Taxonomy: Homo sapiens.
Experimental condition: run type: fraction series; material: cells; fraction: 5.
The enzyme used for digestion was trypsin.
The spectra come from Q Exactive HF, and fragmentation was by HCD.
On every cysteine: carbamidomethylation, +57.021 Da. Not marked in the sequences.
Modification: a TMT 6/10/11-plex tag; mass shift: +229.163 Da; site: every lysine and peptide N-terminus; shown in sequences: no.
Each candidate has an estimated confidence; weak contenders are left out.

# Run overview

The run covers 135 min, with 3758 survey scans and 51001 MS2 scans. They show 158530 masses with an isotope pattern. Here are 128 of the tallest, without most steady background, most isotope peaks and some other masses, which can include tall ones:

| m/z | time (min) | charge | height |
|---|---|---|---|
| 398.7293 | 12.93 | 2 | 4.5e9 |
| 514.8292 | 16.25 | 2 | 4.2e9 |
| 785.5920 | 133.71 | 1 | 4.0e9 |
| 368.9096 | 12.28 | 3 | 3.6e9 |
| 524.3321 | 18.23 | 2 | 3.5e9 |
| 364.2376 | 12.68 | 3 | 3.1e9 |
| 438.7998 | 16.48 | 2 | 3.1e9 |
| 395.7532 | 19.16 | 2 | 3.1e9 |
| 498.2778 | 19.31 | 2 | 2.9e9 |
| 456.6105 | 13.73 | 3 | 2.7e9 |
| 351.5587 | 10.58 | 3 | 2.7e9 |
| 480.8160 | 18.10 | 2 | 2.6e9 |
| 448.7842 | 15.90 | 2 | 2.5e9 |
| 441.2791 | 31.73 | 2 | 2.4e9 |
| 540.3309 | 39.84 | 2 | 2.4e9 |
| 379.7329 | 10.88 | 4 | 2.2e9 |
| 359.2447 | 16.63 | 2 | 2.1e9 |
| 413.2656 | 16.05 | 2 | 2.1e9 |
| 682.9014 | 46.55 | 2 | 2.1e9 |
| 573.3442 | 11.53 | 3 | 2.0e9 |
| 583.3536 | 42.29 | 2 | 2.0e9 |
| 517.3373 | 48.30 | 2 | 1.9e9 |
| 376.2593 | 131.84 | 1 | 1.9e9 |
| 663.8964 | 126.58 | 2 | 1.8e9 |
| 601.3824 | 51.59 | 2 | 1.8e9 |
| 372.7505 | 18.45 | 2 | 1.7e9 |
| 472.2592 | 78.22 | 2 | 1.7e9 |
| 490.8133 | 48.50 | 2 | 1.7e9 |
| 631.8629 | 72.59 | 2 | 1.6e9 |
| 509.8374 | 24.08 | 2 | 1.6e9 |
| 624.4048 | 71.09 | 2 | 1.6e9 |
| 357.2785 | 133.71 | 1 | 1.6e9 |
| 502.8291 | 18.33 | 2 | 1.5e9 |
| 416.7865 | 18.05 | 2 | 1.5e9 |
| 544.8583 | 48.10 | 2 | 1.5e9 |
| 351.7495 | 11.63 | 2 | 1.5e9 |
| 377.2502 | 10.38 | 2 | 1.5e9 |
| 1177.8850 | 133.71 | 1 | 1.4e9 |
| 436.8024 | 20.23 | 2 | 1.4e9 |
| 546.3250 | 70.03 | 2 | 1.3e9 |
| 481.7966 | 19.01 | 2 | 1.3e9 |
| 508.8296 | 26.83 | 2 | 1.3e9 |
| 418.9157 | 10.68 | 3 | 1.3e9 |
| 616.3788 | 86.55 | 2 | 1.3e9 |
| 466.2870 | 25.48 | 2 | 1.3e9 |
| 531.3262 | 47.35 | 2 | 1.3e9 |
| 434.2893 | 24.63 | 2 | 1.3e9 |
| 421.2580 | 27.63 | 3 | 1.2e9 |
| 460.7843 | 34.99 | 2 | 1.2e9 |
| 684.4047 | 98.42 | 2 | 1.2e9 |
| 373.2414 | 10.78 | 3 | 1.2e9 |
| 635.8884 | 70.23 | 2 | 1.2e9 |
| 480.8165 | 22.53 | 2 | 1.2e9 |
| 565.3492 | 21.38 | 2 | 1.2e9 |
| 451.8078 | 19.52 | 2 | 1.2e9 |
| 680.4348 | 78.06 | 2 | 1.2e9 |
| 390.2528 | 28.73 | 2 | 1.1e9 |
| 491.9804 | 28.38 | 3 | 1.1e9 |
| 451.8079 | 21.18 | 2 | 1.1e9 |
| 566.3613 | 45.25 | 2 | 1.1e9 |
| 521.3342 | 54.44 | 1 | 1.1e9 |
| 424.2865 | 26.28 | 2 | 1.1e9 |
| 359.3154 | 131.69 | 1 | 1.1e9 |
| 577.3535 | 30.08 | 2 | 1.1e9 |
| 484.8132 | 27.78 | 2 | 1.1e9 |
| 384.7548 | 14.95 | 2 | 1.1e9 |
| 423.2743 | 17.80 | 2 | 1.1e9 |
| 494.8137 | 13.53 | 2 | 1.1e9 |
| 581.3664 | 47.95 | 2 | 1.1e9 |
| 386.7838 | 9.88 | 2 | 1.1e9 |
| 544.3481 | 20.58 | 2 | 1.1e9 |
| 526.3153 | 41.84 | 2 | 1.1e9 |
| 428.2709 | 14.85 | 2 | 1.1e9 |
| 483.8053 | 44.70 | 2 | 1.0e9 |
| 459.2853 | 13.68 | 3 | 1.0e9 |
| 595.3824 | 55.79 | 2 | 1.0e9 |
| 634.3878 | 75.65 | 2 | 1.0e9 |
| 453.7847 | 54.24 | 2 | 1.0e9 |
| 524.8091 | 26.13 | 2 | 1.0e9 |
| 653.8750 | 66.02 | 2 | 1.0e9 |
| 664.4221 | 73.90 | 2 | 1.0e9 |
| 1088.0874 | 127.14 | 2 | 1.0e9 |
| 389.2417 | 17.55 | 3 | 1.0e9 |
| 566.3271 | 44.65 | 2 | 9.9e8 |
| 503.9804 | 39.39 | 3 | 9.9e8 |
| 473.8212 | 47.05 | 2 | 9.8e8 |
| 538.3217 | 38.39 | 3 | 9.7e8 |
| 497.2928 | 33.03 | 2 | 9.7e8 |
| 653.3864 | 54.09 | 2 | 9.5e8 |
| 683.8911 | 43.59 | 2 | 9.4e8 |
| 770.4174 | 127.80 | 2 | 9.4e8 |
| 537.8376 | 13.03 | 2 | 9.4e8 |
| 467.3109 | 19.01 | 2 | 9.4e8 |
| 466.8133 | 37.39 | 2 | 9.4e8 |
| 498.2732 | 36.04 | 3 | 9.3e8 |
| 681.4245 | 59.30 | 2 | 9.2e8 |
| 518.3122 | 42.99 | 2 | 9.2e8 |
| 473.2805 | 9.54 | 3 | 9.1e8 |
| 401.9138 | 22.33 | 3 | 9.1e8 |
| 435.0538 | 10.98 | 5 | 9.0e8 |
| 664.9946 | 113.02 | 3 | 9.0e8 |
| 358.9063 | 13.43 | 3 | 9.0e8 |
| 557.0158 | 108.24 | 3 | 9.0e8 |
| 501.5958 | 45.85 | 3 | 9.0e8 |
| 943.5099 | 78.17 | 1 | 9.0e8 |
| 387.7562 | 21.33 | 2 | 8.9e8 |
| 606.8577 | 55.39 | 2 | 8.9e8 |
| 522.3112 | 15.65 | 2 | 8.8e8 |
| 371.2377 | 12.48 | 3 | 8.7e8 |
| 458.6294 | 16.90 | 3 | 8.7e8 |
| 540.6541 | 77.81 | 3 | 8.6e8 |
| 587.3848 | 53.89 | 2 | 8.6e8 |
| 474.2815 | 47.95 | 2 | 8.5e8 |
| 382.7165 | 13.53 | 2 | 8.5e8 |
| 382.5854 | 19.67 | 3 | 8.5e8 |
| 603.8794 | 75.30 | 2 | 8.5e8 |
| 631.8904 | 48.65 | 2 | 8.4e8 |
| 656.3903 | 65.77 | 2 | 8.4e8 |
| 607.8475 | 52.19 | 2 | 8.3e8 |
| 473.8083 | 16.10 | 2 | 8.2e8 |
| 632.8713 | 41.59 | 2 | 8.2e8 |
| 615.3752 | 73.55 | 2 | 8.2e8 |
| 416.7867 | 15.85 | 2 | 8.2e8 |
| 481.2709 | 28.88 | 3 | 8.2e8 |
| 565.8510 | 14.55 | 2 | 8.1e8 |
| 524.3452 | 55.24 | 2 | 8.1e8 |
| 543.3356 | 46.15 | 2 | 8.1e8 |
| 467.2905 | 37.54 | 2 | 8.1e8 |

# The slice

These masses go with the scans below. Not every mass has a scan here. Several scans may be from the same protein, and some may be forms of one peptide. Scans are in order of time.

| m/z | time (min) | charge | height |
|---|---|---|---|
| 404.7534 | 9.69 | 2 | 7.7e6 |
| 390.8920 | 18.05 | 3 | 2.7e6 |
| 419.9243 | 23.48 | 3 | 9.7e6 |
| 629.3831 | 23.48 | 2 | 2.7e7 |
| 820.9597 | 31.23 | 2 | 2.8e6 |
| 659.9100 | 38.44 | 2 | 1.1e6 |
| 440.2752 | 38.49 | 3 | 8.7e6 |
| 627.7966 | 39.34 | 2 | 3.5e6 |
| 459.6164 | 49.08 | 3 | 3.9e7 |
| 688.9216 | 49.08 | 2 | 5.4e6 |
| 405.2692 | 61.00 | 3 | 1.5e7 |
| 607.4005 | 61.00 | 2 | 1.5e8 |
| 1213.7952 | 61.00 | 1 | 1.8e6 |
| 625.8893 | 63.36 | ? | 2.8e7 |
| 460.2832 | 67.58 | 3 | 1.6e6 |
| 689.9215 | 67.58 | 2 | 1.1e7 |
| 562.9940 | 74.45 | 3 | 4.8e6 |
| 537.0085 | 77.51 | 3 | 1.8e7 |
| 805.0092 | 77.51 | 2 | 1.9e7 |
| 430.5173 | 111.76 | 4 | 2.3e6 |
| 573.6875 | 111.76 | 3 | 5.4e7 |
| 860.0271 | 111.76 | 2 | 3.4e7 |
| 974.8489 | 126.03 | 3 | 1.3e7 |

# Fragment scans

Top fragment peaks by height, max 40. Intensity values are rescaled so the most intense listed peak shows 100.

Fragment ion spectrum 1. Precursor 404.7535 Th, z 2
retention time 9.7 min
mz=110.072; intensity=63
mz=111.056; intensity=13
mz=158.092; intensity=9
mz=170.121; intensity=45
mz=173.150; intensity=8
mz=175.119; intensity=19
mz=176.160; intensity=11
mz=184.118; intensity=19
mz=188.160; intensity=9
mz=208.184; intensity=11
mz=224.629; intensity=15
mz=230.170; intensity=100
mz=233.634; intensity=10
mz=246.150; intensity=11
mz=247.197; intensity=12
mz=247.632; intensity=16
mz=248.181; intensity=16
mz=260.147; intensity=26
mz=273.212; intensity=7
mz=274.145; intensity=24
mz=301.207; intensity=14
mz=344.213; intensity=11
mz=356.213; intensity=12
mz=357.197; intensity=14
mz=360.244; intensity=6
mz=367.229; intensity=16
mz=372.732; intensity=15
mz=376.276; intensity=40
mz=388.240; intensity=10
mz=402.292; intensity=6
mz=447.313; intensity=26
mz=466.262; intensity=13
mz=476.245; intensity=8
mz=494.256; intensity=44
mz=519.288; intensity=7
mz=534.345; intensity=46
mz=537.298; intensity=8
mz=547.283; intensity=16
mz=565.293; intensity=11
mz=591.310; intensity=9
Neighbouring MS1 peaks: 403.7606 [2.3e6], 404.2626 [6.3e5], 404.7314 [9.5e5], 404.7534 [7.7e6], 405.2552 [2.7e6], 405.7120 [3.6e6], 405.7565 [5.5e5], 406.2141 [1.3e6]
Suggested sequence: no reliable match

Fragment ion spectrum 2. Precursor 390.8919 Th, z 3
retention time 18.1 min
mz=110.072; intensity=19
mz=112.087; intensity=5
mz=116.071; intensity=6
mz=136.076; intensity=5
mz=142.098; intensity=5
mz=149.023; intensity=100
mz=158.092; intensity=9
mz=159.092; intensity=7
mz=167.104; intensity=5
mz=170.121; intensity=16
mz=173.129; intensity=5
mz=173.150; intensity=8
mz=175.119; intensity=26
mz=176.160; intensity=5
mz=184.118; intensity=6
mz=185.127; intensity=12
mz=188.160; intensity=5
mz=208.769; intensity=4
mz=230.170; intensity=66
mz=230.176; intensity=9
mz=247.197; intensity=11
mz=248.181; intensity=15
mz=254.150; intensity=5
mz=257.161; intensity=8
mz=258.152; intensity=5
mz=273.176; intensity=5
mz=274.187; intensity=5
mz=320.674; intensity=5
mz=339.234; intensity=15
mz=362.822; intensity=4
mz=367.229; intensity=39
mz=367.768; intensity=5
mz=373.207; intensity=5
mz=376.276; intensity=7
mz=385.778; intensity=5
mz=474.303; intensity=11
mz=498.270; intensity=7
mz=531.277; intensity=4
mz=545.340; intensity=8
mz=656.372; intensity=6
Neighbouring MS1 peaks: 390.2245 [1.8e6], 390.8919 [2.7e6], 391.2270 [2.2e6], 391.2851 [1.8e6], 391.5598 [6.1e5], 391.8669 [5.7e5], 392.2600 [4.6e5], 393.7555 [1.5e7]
Suggested sequence: HMQASLVR
Probability: 0.99
Protein: Huntingtin-interacting protein 1-related protein (HIP1R, O75146)
Annotation:
175.119,y1
274.187,y2
474.303,y4
545.340,y5
273.176,y5++
367.229,b1
184.118,b1++
498.270,b2
158.092,y1-NH3
257.161,y2-NH3
656.372,y6-NH3
339.234,a1
110.072,imm(H)
112.087,imm(R-NH3)
230.170,whole tag

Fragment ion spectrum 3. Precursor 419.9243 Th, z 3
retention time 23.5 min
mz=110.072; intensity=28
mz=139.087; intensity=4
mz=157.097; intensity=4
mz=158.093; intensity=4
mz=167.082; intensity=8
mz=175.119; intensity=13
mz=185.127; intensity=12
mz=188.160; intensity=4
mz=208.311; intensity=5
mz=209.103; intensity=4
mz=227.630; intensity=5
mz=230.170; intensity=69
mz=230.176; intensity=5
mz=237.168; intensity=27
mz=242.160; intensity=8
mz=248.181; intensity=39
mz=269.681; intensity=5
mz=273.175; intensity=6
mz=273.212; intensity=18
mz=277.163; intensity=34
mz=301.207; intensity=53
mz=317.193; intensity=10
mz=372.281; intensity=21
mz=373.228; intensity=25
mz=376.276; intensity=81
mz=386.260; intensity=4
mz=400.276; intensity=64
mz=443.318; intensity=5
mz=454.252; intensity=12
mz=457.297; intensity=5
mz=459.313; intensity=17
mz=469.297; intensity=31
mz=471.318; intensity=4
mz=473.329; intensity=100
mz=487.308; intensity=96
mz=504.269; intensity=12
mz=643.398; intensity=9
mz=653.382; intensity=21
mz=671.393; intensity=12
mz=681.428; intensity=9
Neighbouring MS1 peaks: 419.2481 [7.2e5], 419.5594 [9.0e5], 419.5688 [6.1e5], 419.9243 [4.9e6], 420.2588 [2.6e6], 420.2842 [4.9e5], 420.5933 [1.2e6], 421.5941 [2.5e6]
Suggested sequence: AVSPSNPK
Probability: 0.99
Protein: Ensconsin (MAP7, Q14244)
Annotation:
376.276,y1
473.329,y2
237.168,y2++
301.207,b1
400.276,b2
487.308,b3
671.393,b5
469.297,b3-H2O
653.382,b5-H2O
273.212,a1
372.281,a2
459.313,a3
643.398,a5
230.170,whole tag

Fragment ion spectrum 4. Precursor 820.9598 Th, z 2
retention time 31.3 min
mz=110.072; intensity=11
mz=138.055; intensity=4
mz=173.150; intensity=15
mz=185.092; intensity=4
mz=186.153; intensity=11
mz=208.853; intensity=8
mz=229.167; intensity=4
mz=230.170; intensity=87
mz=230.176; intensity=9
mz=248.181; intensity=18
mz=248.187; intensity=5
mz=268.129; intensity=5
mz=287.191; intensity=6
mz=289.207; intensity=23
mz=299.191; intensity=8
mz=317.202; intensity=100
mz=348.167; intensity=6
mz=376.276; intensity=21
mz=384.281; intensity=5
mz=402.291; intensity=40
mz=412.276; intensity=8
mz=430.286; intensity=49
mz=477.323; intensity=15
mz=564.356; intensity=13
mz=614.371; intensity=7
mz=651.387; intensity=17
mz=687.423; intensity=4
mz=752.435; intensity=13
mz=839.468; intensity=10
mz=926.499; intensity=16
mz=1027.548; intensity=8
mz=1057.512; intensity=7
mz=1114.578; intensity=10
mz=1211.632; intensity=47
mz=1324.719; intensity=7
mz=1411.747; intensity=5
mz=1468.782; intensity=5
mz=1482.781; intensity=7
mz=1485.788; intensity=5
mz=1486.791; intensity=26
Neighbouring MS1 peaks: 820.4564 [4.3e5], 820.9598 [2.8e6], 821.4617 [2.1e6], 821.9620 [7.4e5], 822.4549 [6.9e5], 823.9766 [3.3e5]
Suggested sequence: SLPSTSSTSSTK
Probability: 0.99
Protein: Nuclear factor 1 A-type (NFIA, Q12857)
Annotation:
376.276,y1
477.323,y2
564.356,y3
651.387,y4
752.435,y5
839.468,y6
926.499,y7
1027.548,y8
1114.578,y9
1211.632,y10
1324.719,y11
317.202,b1
430.286,b2
614.371,b4
412.276,b2-H2O
289.207,a1
402.291,a2
185.092,int. PS
230.170,whole tag

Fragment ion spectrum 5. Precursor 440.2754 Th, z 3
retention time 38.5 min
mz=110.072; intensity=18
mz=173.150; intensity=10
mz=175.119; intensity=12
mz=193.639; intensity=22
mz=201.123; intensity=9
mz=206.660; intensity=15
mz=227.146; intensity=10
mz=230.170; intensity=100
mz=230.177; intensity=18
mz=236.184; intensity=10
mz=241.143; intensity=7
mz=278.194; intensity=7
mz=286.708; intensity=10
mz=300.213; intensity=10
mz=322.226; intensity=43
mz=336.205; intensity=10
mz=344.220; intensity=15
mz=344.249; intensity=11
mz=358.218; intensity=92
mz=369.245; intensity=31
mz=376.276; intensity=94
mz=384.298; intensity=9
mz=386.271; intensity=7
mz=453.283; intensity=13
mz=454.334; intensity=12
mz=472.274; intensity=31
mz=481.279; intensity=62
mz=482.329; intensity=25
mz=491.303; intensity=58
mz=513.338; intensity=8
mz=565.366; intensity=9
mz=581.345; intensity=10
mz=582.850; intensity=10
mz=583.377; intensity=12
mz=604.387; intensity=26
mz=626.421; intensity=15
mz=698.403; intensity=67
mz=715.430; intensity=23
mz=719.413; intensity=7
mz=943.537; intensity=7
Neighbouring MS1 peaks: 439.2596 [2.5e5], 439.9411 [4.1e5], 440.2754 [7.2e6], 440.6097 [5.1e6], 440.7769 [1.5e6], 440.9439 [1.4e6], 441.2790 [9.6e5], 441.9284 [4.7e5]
Suggested sequence: RLTDLDK
Probability: 0.99
Protein: Protein SON (SON, P18583)
Annotation:
376.276,y1
491.303,y2
604.387,y3
719.413,y4
386.271,b1
193.639,b1++
715.430,b4
358.218,b4++
943.537,b6
472.274,b6++
482.329,b2-NH3
583.377,b3-NH3
698.403,b4-NH3
230.170,whole tag

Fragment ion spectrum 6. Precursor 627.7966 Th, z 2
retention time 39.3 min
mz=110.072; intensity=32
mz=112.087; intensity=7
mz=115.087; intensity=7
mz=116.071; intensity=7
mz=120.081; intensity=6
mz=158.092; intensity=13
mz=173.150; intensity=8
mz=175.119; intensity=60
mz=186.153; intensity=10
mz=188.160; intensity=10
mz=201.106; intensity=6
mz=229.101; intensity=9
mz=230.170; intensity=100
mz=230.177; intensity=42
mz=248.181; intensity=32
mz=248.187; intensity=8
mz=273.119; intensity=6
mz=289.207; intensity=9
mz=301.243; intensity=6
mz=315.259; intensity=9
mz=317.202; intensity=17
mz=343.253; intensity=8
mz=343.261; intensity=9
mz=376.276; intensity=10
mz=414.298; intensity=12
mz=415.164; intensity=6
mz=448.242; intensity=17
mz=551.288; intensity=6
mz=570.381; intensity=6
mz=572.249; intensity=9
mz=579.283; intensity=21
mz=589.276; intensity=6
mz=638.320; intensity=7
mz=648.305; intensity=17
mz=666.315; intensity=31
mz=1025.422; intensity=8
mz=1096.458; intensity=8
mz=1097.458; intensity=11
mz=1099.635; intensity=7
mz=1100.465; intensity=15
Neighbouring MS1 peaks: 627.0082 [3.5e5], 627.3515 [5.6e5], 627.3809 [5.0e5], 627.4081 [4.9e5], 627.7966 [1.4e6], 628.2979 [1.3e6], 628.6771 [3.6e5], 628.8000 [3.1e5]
Suggested sequence: SMMSPMADR
Probability: 0.99
Protein: Protein SON (SON, P18583)
Annotation:
175.119,y1
589.276,y5
317.202,b1
448.242,b2
579.283,b3
666.315,b4
158.092,y1-NH3
273.119,y2-NH3
572.249,y5-NH3
648.305,b4-H2O
289.207,a1
551.288,a3
638.320,a4
415.164,int. PMAD
112.087,imm(R-NH3)
230.170,whole tag

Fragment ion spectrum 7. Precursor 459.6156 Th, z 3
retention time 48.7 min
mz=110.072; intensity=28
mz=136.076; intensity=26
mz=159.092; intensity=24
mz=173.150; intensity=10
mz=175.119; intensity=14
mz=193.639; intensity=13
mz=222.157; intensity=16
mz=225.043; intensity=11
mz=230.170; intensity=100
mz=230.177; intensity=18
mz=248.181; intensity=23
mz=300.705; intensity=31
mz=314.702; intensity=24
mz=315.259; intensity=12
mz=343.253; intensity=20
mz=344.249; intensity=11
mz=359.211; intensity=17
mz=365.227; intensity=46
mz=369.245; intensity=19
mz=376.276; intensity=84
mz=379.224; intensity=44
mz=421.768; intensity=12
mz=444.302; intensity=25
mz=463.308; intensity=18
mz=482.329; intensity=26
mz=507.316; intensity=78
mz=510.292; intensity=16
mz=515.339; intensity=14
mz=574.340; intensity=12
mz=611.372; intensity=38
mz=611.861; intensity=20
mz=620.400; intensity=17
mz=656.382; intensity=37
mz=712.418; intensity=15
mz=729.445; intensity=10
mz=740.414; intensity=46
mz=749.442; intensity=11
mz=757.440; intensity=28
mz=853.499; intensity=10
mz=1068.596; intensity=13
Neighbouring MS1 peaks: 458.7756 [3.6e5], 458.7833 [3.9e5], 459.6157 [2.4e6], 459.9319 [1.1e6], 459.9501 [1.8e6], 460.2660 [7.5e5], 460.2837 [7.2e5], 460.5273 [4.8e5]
Suggested sequence: RLEEIMK
Probability: 0.75
Competing matches: RLEELMK (prob. 0.20)
The sequence fits with Ile and with Leu.
Protein: Ensconsin (MAP7, Q14244) (or a close relative)
Annotation, assuming the first:
376.276,y1
507.316,y2
620.400,y3
749.442,y4
193.639,b1++
314.702,b3++
757.440,b4
379.224,b4++
482.329,b2-NH3
611.372,b3-NH3
740.414,b4-NH3
853.499,b5-NH3
729.445,a4
230.170,whole tag

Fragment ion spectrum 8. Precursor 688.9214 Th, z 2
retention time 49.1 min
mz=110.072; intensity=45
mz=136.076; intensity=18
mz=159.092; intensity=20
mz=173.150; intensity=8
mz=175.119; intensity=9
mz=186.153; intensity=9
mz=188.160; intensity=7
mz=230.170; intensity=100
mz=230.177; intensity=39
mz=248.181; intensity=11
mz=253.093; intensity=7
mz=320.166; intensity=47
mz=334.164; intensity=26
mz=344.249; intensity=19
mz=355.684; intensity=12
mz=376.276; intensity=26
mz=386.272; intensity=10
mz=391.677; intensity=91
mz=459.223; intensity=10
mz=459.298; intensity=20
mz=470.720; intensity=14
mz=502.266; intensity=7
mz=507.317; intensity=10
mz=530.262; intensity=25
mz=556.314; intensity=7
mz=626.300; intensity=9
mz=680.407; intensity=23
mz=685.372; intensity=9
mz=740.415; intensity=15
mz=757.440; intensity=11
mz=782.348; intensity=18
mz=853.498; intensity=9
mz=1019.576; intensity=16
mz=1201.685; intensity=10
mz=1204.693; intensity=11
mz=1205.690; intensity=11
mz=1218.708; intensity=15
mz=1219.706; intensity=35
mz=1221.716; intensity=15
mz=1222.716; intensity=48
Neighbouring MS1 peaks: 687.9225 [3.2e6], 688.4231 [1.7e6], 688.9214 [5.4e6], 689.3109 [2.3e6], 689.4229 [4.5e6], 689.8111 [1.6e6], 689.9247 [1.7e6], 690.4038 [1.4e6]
Suggested sequence: RLEEIMK
Probability: 0.70
Competing matches: RLEELMK (prob. 0.20)
The sequence fits with Ile and with Leu.
Protein: Ensconsin (MAP7, Q14244) (or a close relative)
Annotation, assuming the first:
376.276,y1
507.317,y2
386.272,b1
757.440,b4
740.415,b4-NH3
853.498,b5-NH3
680.407,precursor-NH3++
230.170,whole tag

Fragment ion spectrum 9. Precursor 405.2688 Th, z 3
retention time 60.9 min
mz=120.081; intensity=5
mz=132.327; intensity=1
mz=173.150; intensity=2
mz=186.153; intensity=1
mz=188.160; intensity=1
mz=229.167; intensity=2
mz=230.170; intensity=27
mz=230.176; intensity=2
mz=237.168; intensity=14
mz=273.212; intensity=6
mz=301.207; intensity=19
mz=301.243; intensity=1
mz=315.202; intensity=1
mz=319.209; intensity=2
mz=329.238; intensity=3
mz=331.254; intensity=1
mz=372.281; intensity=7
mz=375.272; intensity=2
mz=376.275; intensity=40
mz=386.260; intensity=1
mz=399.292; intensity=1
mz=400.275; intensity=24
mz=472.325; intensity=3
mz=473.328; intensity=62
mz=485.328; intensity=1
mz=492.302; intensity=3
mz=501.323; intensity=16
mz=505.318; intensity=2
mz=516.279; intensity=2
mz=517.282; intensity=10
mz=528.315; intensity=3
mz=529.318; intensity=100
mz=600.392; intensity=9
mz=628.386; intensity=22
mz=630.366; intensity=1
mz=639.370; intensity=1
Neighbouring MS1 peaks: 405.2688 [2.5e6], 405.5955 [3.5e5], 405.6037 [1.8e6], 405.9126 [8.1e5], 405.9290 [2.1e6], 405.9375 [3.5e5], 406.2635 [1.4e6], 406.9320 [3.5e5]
Suggested sequence: AVEVLPK
Probability: 0.99
Protein: Gelsolin (GSN, P06396)
Annotation:
376.275,y1
473.328,y2
237.168,y2++
229.167,y4+++
301.207,b1
400.275,b2
529.318,b3
628.386,b4
273.212,a1
372.281,a2
501.323,a3
600.392,a4
230.170,whole tag

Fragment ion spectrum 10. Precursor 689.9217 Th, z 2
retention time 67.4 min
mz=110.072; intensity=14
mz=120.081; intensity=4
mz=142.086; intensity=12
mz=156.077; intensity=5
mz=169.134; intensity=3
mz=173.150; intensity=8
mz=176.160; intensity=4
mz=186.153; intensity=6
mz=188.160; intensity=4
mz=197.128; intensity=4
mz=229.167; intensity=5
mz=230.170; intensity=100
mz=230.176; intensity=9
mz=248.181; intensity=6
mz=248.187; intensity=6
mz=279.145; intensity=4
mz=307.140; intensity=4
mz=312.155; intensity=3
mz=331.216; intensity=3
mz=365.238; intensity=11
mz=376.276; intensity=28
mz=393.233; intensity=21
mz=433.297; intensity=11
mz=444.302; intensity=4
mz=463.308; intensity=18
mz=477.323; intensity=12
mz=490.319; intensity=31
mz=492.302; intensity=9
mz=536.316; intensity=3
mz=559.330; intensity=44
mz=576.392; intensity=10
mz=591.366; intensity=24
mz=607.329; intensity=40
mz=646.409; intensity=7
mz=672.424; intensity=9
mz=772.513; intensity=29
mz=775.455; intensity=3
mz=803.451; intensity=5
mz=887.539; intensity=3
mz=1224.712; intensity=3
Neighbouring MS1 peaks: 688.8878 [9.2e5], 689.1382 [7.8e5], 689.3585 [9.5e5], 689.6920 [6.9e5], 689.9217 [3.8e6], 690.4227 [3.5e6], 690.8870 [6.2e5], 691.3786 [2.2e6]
Suggested sequence: YVDPVISK
Probability: 0.99
Protein: Ensconsin (MAP7, Q14244)
Annotation:
376.276,y1
463.308,y2
576.392,y3
772.513,y5
887.539,y6
393.233,b1
492.302,b2
607.329,b3
803.451,b5
365.238,a1
775.455,a5
312.155,int. VDP
230.170,whole tag

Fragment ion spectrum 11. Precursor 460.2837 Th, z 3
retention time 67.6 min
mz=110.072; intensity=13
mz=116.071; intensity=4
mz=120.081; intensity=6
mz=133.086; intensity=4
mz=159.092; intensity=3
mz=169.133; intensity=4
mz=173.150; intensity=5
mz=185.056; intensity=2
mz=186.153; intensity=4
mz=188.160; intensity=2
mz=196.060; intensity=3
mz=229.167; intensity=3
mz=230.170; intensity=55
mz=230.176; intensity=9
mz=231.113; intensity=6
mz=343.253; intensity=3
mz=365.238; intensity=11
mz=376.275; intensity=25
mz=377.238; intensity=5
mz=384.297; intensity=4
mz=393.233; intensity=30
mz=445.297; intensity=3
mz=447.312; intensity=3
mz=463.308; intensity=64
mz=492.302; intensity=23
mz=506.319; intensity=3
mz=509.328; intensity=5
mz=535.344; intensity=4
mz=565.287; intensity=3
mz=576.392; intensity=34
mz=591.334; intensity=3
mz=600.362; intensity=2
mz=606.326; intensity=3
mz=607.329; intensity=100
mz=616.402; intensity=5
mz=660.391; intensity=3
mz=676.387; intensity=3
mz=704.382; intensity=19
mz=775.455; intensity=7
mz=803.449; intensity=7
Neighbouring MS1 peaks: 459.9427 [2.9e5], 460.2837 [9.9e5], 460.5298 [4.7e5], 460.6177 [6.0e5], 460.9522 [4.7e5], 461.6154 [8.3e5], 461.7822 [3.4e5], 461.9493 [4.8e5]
Same neutral mass as scan 10, in a different charge state and at about the same time. Shared peaks include that scan's b1, b2, b3, b5, y1, y2 and y3.
Suggested sequence: YVDPVISK
Probability: 0.99
Protein: Ensconsin (MAP7, Q14244)
Annotation:
376.275,y1
463.308,y2
576.392,y3
393.233,b1
492.302,b2
607.329,b3
704.382,b4
803.449,b5
445.297,y2-H2O
365.238,a1
676.387,a4
775.455,a5
230.170,whole tag

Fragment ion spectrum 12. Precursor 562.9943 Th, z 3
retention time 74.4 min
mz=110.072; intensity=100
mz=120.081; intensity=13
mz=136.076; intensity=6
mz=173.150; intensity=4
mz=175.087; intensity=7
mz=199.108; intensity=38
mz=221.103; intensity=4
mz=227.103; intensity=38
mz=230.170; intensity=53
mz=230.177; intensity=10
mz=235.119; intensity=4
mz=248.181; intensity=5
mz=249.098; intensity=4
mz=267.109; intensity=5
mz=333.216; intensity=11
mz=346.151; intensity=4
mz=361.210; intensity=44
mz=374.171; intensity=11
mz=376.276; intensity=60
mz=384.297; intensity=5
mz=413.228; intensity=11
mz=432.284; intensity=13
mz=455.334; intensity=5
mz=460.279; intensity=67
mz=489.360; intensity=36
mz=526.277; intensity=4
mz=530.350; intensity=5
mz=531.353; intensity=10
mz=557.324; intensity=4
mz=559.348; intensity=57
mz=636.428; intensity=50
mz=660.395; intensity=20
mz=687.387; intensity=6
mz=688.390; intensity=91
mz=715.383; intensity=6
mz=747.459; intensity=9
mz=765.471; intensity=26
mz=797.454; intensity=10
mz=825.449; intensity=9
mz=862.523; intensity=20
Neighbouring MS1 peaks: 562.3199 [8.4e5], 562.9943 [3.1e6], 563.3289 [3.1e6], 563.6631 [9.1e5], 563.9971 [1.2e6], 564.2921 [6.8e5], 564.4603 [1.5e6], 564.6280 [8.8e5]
Suggested sequence: MVVEHPEFLK
Probability: 0.99
Protein: Gelsolin (GSN, P06396)
Annotation:
376.276,y1
489.360,y2
636.428,y3
765.471,y4
862.523,y5
361.210,b1
460.279,b2
559.348,b3
688.390,b4
825.449,b5
413.228,b5++
526.277,b7++
747.459,y4-H2O
333.216,a1
432.284,a2
531.353,a3
660.395,a4
797.454,a5
199.108,int. PE-CO
227.103,int. PE
235.119,int. HP
249.098,int. EH-H2O
267.109,int. EH
374.171,int. PEF
110.072,imm(H)
120.081,imm(F)
230.170,whole tag

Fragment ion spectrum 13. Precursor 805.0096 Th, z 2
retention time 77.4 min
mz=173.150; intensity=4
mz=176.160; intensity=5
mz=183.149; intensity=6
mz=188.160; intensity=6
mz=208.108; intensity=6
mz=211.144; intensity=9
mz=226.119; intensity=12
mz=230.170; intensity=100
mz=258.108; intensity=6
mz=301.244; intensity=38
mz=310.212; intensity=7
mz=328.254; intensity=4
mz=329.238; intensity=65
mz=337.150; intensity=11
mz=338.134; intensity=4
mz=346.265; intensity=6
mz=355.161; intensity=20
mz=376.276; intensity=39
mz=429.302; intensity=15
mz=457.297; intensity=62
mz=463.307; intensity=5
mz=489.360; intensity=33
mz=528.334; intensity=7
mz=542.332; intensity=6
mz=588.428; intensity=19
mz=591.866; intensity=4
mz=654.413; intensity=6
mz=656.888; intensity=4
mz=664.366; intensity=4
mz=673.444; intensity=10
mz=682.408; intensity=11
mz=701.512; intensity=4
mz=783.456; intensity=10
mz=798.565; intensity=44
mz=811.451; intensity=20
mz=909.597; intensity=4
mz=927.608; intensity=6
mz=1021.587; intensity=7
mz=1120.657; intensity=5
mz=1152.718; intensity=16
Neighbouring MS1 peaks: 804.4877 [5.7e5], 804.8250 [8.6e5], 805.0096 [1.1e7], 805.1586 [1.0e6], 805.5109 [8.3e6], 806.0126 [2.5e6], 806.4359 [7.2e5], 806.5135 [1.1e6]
Suggested sequence: VQPQEPLVLK
Probability: 0.99
Protein: Kunitz-type protease inhibitor 1 (SPINT1, O43278)
Annotation:
376.276,y1
489.360,y2
588.428,y3
701.512,y4
798.565,y5
927.608,y6
528.334,y7++
1152.718,y8
329.238,b1
457.297,b2
682.408,b4
811.451,b5
1021.587,b7
1120.657,b8
909.597,y6-H2O
301.244,a1
429.302,a2
654.413,a4
783.456,a5
183.149,int. PL-CO
211.144,int. PL
226.119,int. QP
258.108,int. QE
310.212,int. PLV
337.150,int. PQE-H2O
355.161,int. PQE
664.366,int. PQEPLV
230.170,whole tag

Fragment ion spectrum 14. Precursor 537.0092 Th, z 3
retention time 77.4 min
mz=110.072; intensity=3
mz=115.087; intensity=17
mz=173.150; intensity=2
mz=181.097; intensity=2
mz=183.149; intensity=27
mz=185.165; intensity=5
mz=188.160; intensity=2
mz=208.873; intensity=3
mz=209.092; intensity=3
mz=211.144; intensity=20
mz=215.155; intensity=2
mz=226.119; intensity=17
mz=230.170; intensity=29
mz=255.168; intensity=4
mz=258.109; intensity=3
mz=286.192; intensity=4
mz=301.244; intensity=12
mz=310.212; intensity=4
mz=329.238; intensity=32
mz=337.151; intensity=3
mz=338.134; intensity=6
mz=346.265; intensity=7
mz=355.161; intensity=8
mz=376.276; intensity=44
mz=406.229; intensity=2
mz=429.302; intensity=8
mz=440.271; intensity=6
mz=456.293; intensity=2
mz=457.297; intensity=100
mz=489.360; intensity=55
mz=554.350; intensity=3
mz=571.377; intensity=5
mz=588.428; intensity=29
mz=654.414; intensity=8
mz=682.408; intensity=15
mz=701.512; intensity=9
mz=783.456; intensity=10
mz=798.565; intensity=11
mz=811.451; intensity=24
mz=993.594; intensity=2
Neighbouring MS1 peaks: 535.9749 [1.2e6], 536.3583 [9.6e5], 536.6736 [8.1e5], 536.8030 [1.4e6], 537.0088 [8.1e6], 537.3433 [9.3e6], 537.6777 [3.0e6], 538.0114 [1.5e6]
Same neutral mass as scan 13, in a different charge state and at about the same time. Recurring here: scan 13's b2, b4, b5, y1, y2, y3, y4 and y5.
Suggested sequence: VQPQEPLVLK
Probability: 0.99
Protein: Kunitz-type protease inhibitor 1 (SPINT1, O43278)
Annotation:
376.276,y1
489.360,y2
588.428,y3
701.512,y4
798.565,y5
329.238,b1
457.297,b2
554.350,b3
682.408,b4
811.451,b5
440.271,b2-NH3
301.244,a1
429.302,a2
654.414,a4
783.456,a5
183.149,int. PL-CO
211.144,int. PL
226.119,int. QP
258.109,int. QE
310.212,int. PLV
337.151,int. PQE-H2O
355.161,int. PQE
230.170,whole tag

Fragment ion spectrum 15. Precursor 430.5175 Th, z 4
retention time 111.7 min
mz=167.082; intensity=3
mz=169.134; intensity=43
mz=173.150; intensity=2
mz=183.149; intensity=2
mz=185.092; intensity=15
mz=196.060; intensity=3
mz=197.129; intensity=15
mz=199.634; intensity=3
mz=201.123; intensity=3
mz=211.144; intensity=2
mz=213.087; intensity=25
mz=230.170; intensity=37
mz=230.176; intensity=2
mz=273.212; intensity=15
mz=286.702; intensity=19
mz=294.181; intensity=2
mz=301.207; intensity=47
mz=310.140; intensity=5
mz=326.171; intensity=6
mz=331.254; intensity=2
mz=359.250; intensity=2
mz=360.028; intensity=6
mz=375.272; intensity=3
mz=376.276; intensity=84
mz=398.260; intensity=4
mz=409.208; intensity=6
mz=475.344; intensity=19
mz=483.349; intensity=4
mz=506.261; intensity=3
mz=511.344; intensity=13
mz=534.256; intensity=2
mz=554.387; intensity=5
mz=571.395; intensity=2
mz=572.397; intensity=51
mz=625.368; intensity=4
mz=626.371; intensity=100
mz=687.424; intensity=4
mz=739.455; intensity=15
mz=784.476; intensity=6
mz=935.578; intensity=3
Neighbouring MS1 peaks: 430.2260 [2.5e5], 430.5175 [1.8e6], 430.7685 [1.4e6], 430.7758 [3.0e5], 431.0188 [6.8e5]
Suggested sequence: APLDIPVPDPVK
Probability: 0.99
Protein: Proteasome activator complex subunit 1 (PSME1, Q06323)
Annotation:
376.276,y1
475.344,y2
572.397,y3
286.702,y3++
687.424,y4
784.476,y5
301.207,b1
398.260,b2
511.344,b3
626.371,b4
739.455,b5
935.578,b7
359.250,y1-NH3
554.387,y3-H2O
273.212,a1
483.349,a3
169.134,int. PV-CO
183.149,int. PL-CO
185.092,int. PD-CO
197.129,int. PV
211.144,int. PL
213.087,int. PD
294.181,int. PVP
310.140,int. PDP
326.171,int. PLD
409.208,int. PVPD
506.261,int. PVPDP
230.170,whole tag

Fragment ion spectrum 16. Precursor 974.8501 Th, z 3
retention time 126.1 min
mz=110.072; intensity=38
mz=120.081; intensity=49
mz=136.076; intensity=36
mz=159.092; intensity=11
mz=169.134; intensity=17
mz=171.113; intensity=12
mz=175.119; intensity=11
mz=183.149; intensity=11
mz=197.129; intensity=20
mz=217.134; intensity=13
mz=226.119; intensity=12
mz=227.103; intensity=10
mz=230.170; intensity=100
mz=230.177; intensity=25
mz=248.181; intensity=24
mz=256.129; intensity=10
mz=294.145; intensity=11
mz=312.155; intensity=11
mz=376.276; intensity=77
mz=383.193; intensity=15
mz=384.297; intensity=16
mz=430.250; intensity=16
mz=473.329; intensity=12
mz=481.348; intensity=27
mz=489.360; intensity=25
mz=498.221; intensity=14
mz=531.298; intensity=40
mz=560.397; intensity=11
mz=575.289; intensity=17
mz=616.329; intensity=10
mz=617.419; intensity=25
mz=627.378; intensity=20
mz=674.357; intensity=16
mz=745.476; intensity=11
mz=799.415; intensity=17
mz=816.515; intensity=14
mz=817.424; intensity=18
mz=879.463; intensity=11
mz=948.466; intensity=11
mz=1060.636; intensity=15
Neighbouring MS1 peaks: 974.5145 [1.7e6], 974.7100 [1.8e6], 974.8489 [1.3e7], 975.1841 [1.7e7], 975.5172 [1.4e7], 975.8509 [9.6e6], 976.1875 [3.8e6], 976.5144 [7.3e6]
Suggested sequence: VSN[Deamidated]GAGTMSVSLVADENPFAQGALK
Probability: 0.85
Protein: Gelsolin (GSN, P06396)
Annotation:
376.276,y1
489.360,y2
560.397,y3
617.419,y4
745.476,y5
816.515,y6
1060.636,y8
531.298,b3
817.424,b7
948.466,b8
799.415,b7-H2O
120.081,imm(F)
230.170,whole tag

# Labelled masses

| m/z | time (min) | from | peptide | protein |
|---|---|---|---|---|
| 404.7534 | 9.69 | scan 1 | unknown | - |
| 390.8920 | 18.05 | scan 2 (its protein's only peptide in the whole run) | HMQASLVR | HIP1R (rests on one peptide) |
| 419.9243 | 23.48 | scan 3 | AVSPSNPK | MAP7 |
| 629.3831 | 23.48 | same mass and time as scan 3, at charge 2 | AVSPSNPK | MAP7 |
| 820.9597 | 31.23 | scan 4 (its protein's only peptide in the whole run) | SLPSTSSTSSTK | NFIA (rests on one peptide) |
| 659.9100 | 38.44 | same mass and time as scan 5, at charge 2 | RLTDLDK | SON |
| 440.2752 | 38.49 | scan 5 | RLTDLDK | SON |
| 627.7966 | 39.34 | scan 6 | SMMSPMADR | SON |
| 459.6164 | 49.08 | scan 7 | RLEEIMK (I or L uncertain) | MAP7 (or a close relative) |
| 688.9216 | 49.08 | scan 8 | RLEEIMK (I or L uncertain) | MAP7 (or a close relative) |
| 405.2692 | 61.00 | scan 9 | AVEVLPK | GSN |
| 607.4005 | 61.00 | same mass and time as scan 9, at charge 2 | AVEVLPK | GSN |
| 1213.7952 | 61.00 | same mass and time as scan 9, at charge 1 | AVEVLPK | GSN |
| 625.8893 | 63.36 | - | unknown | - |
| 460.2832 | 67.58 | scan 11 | YVDPVISK | MAP7 |
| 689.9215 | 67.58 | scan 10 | YVDPVISK | MAP7 |
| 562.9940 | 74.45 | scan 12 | MVVEHPEFLK | GSN |
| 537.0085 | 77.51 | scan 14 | VQPQEPLVLK | SPINT1 |
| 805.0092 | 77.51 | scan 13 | VQPQEPLVLK | SPINT1 |
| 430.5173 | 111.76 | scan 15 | APLDIPVPDPVK | PSME1 |
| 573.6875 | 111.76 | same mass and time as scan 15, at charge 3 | APLDIPVPDPVK | PSME1 |
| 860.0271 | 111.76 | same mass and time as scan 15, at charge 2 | APLDIPVPDPVK | PSME1 |
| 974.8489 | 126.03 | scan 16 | VSN[Deamidated]GAGTMSVSLVADENPFAQGALK | GSN |

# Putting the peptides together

- Scans 3, 7, 8, 10 and 11: 3 peptides of Ensconsin (MAP7, Q14244). These scans cover residues 190-197, 313-320 and 602-608 of its 749 residues. 1 of the peptides could also come from a close relative.
- Scans 5 and 6: 2 peptides of Protein SON (SON, P18583). These scans cover residues 1073-1081 and 2049-2055 of its 2426 residues.
- Scans 9, 12 and 16: 3 peptides of Gelsolin (GSN, P06396). These scans cover residues 52-61, 303-327 and 578-584 of its 782 residues.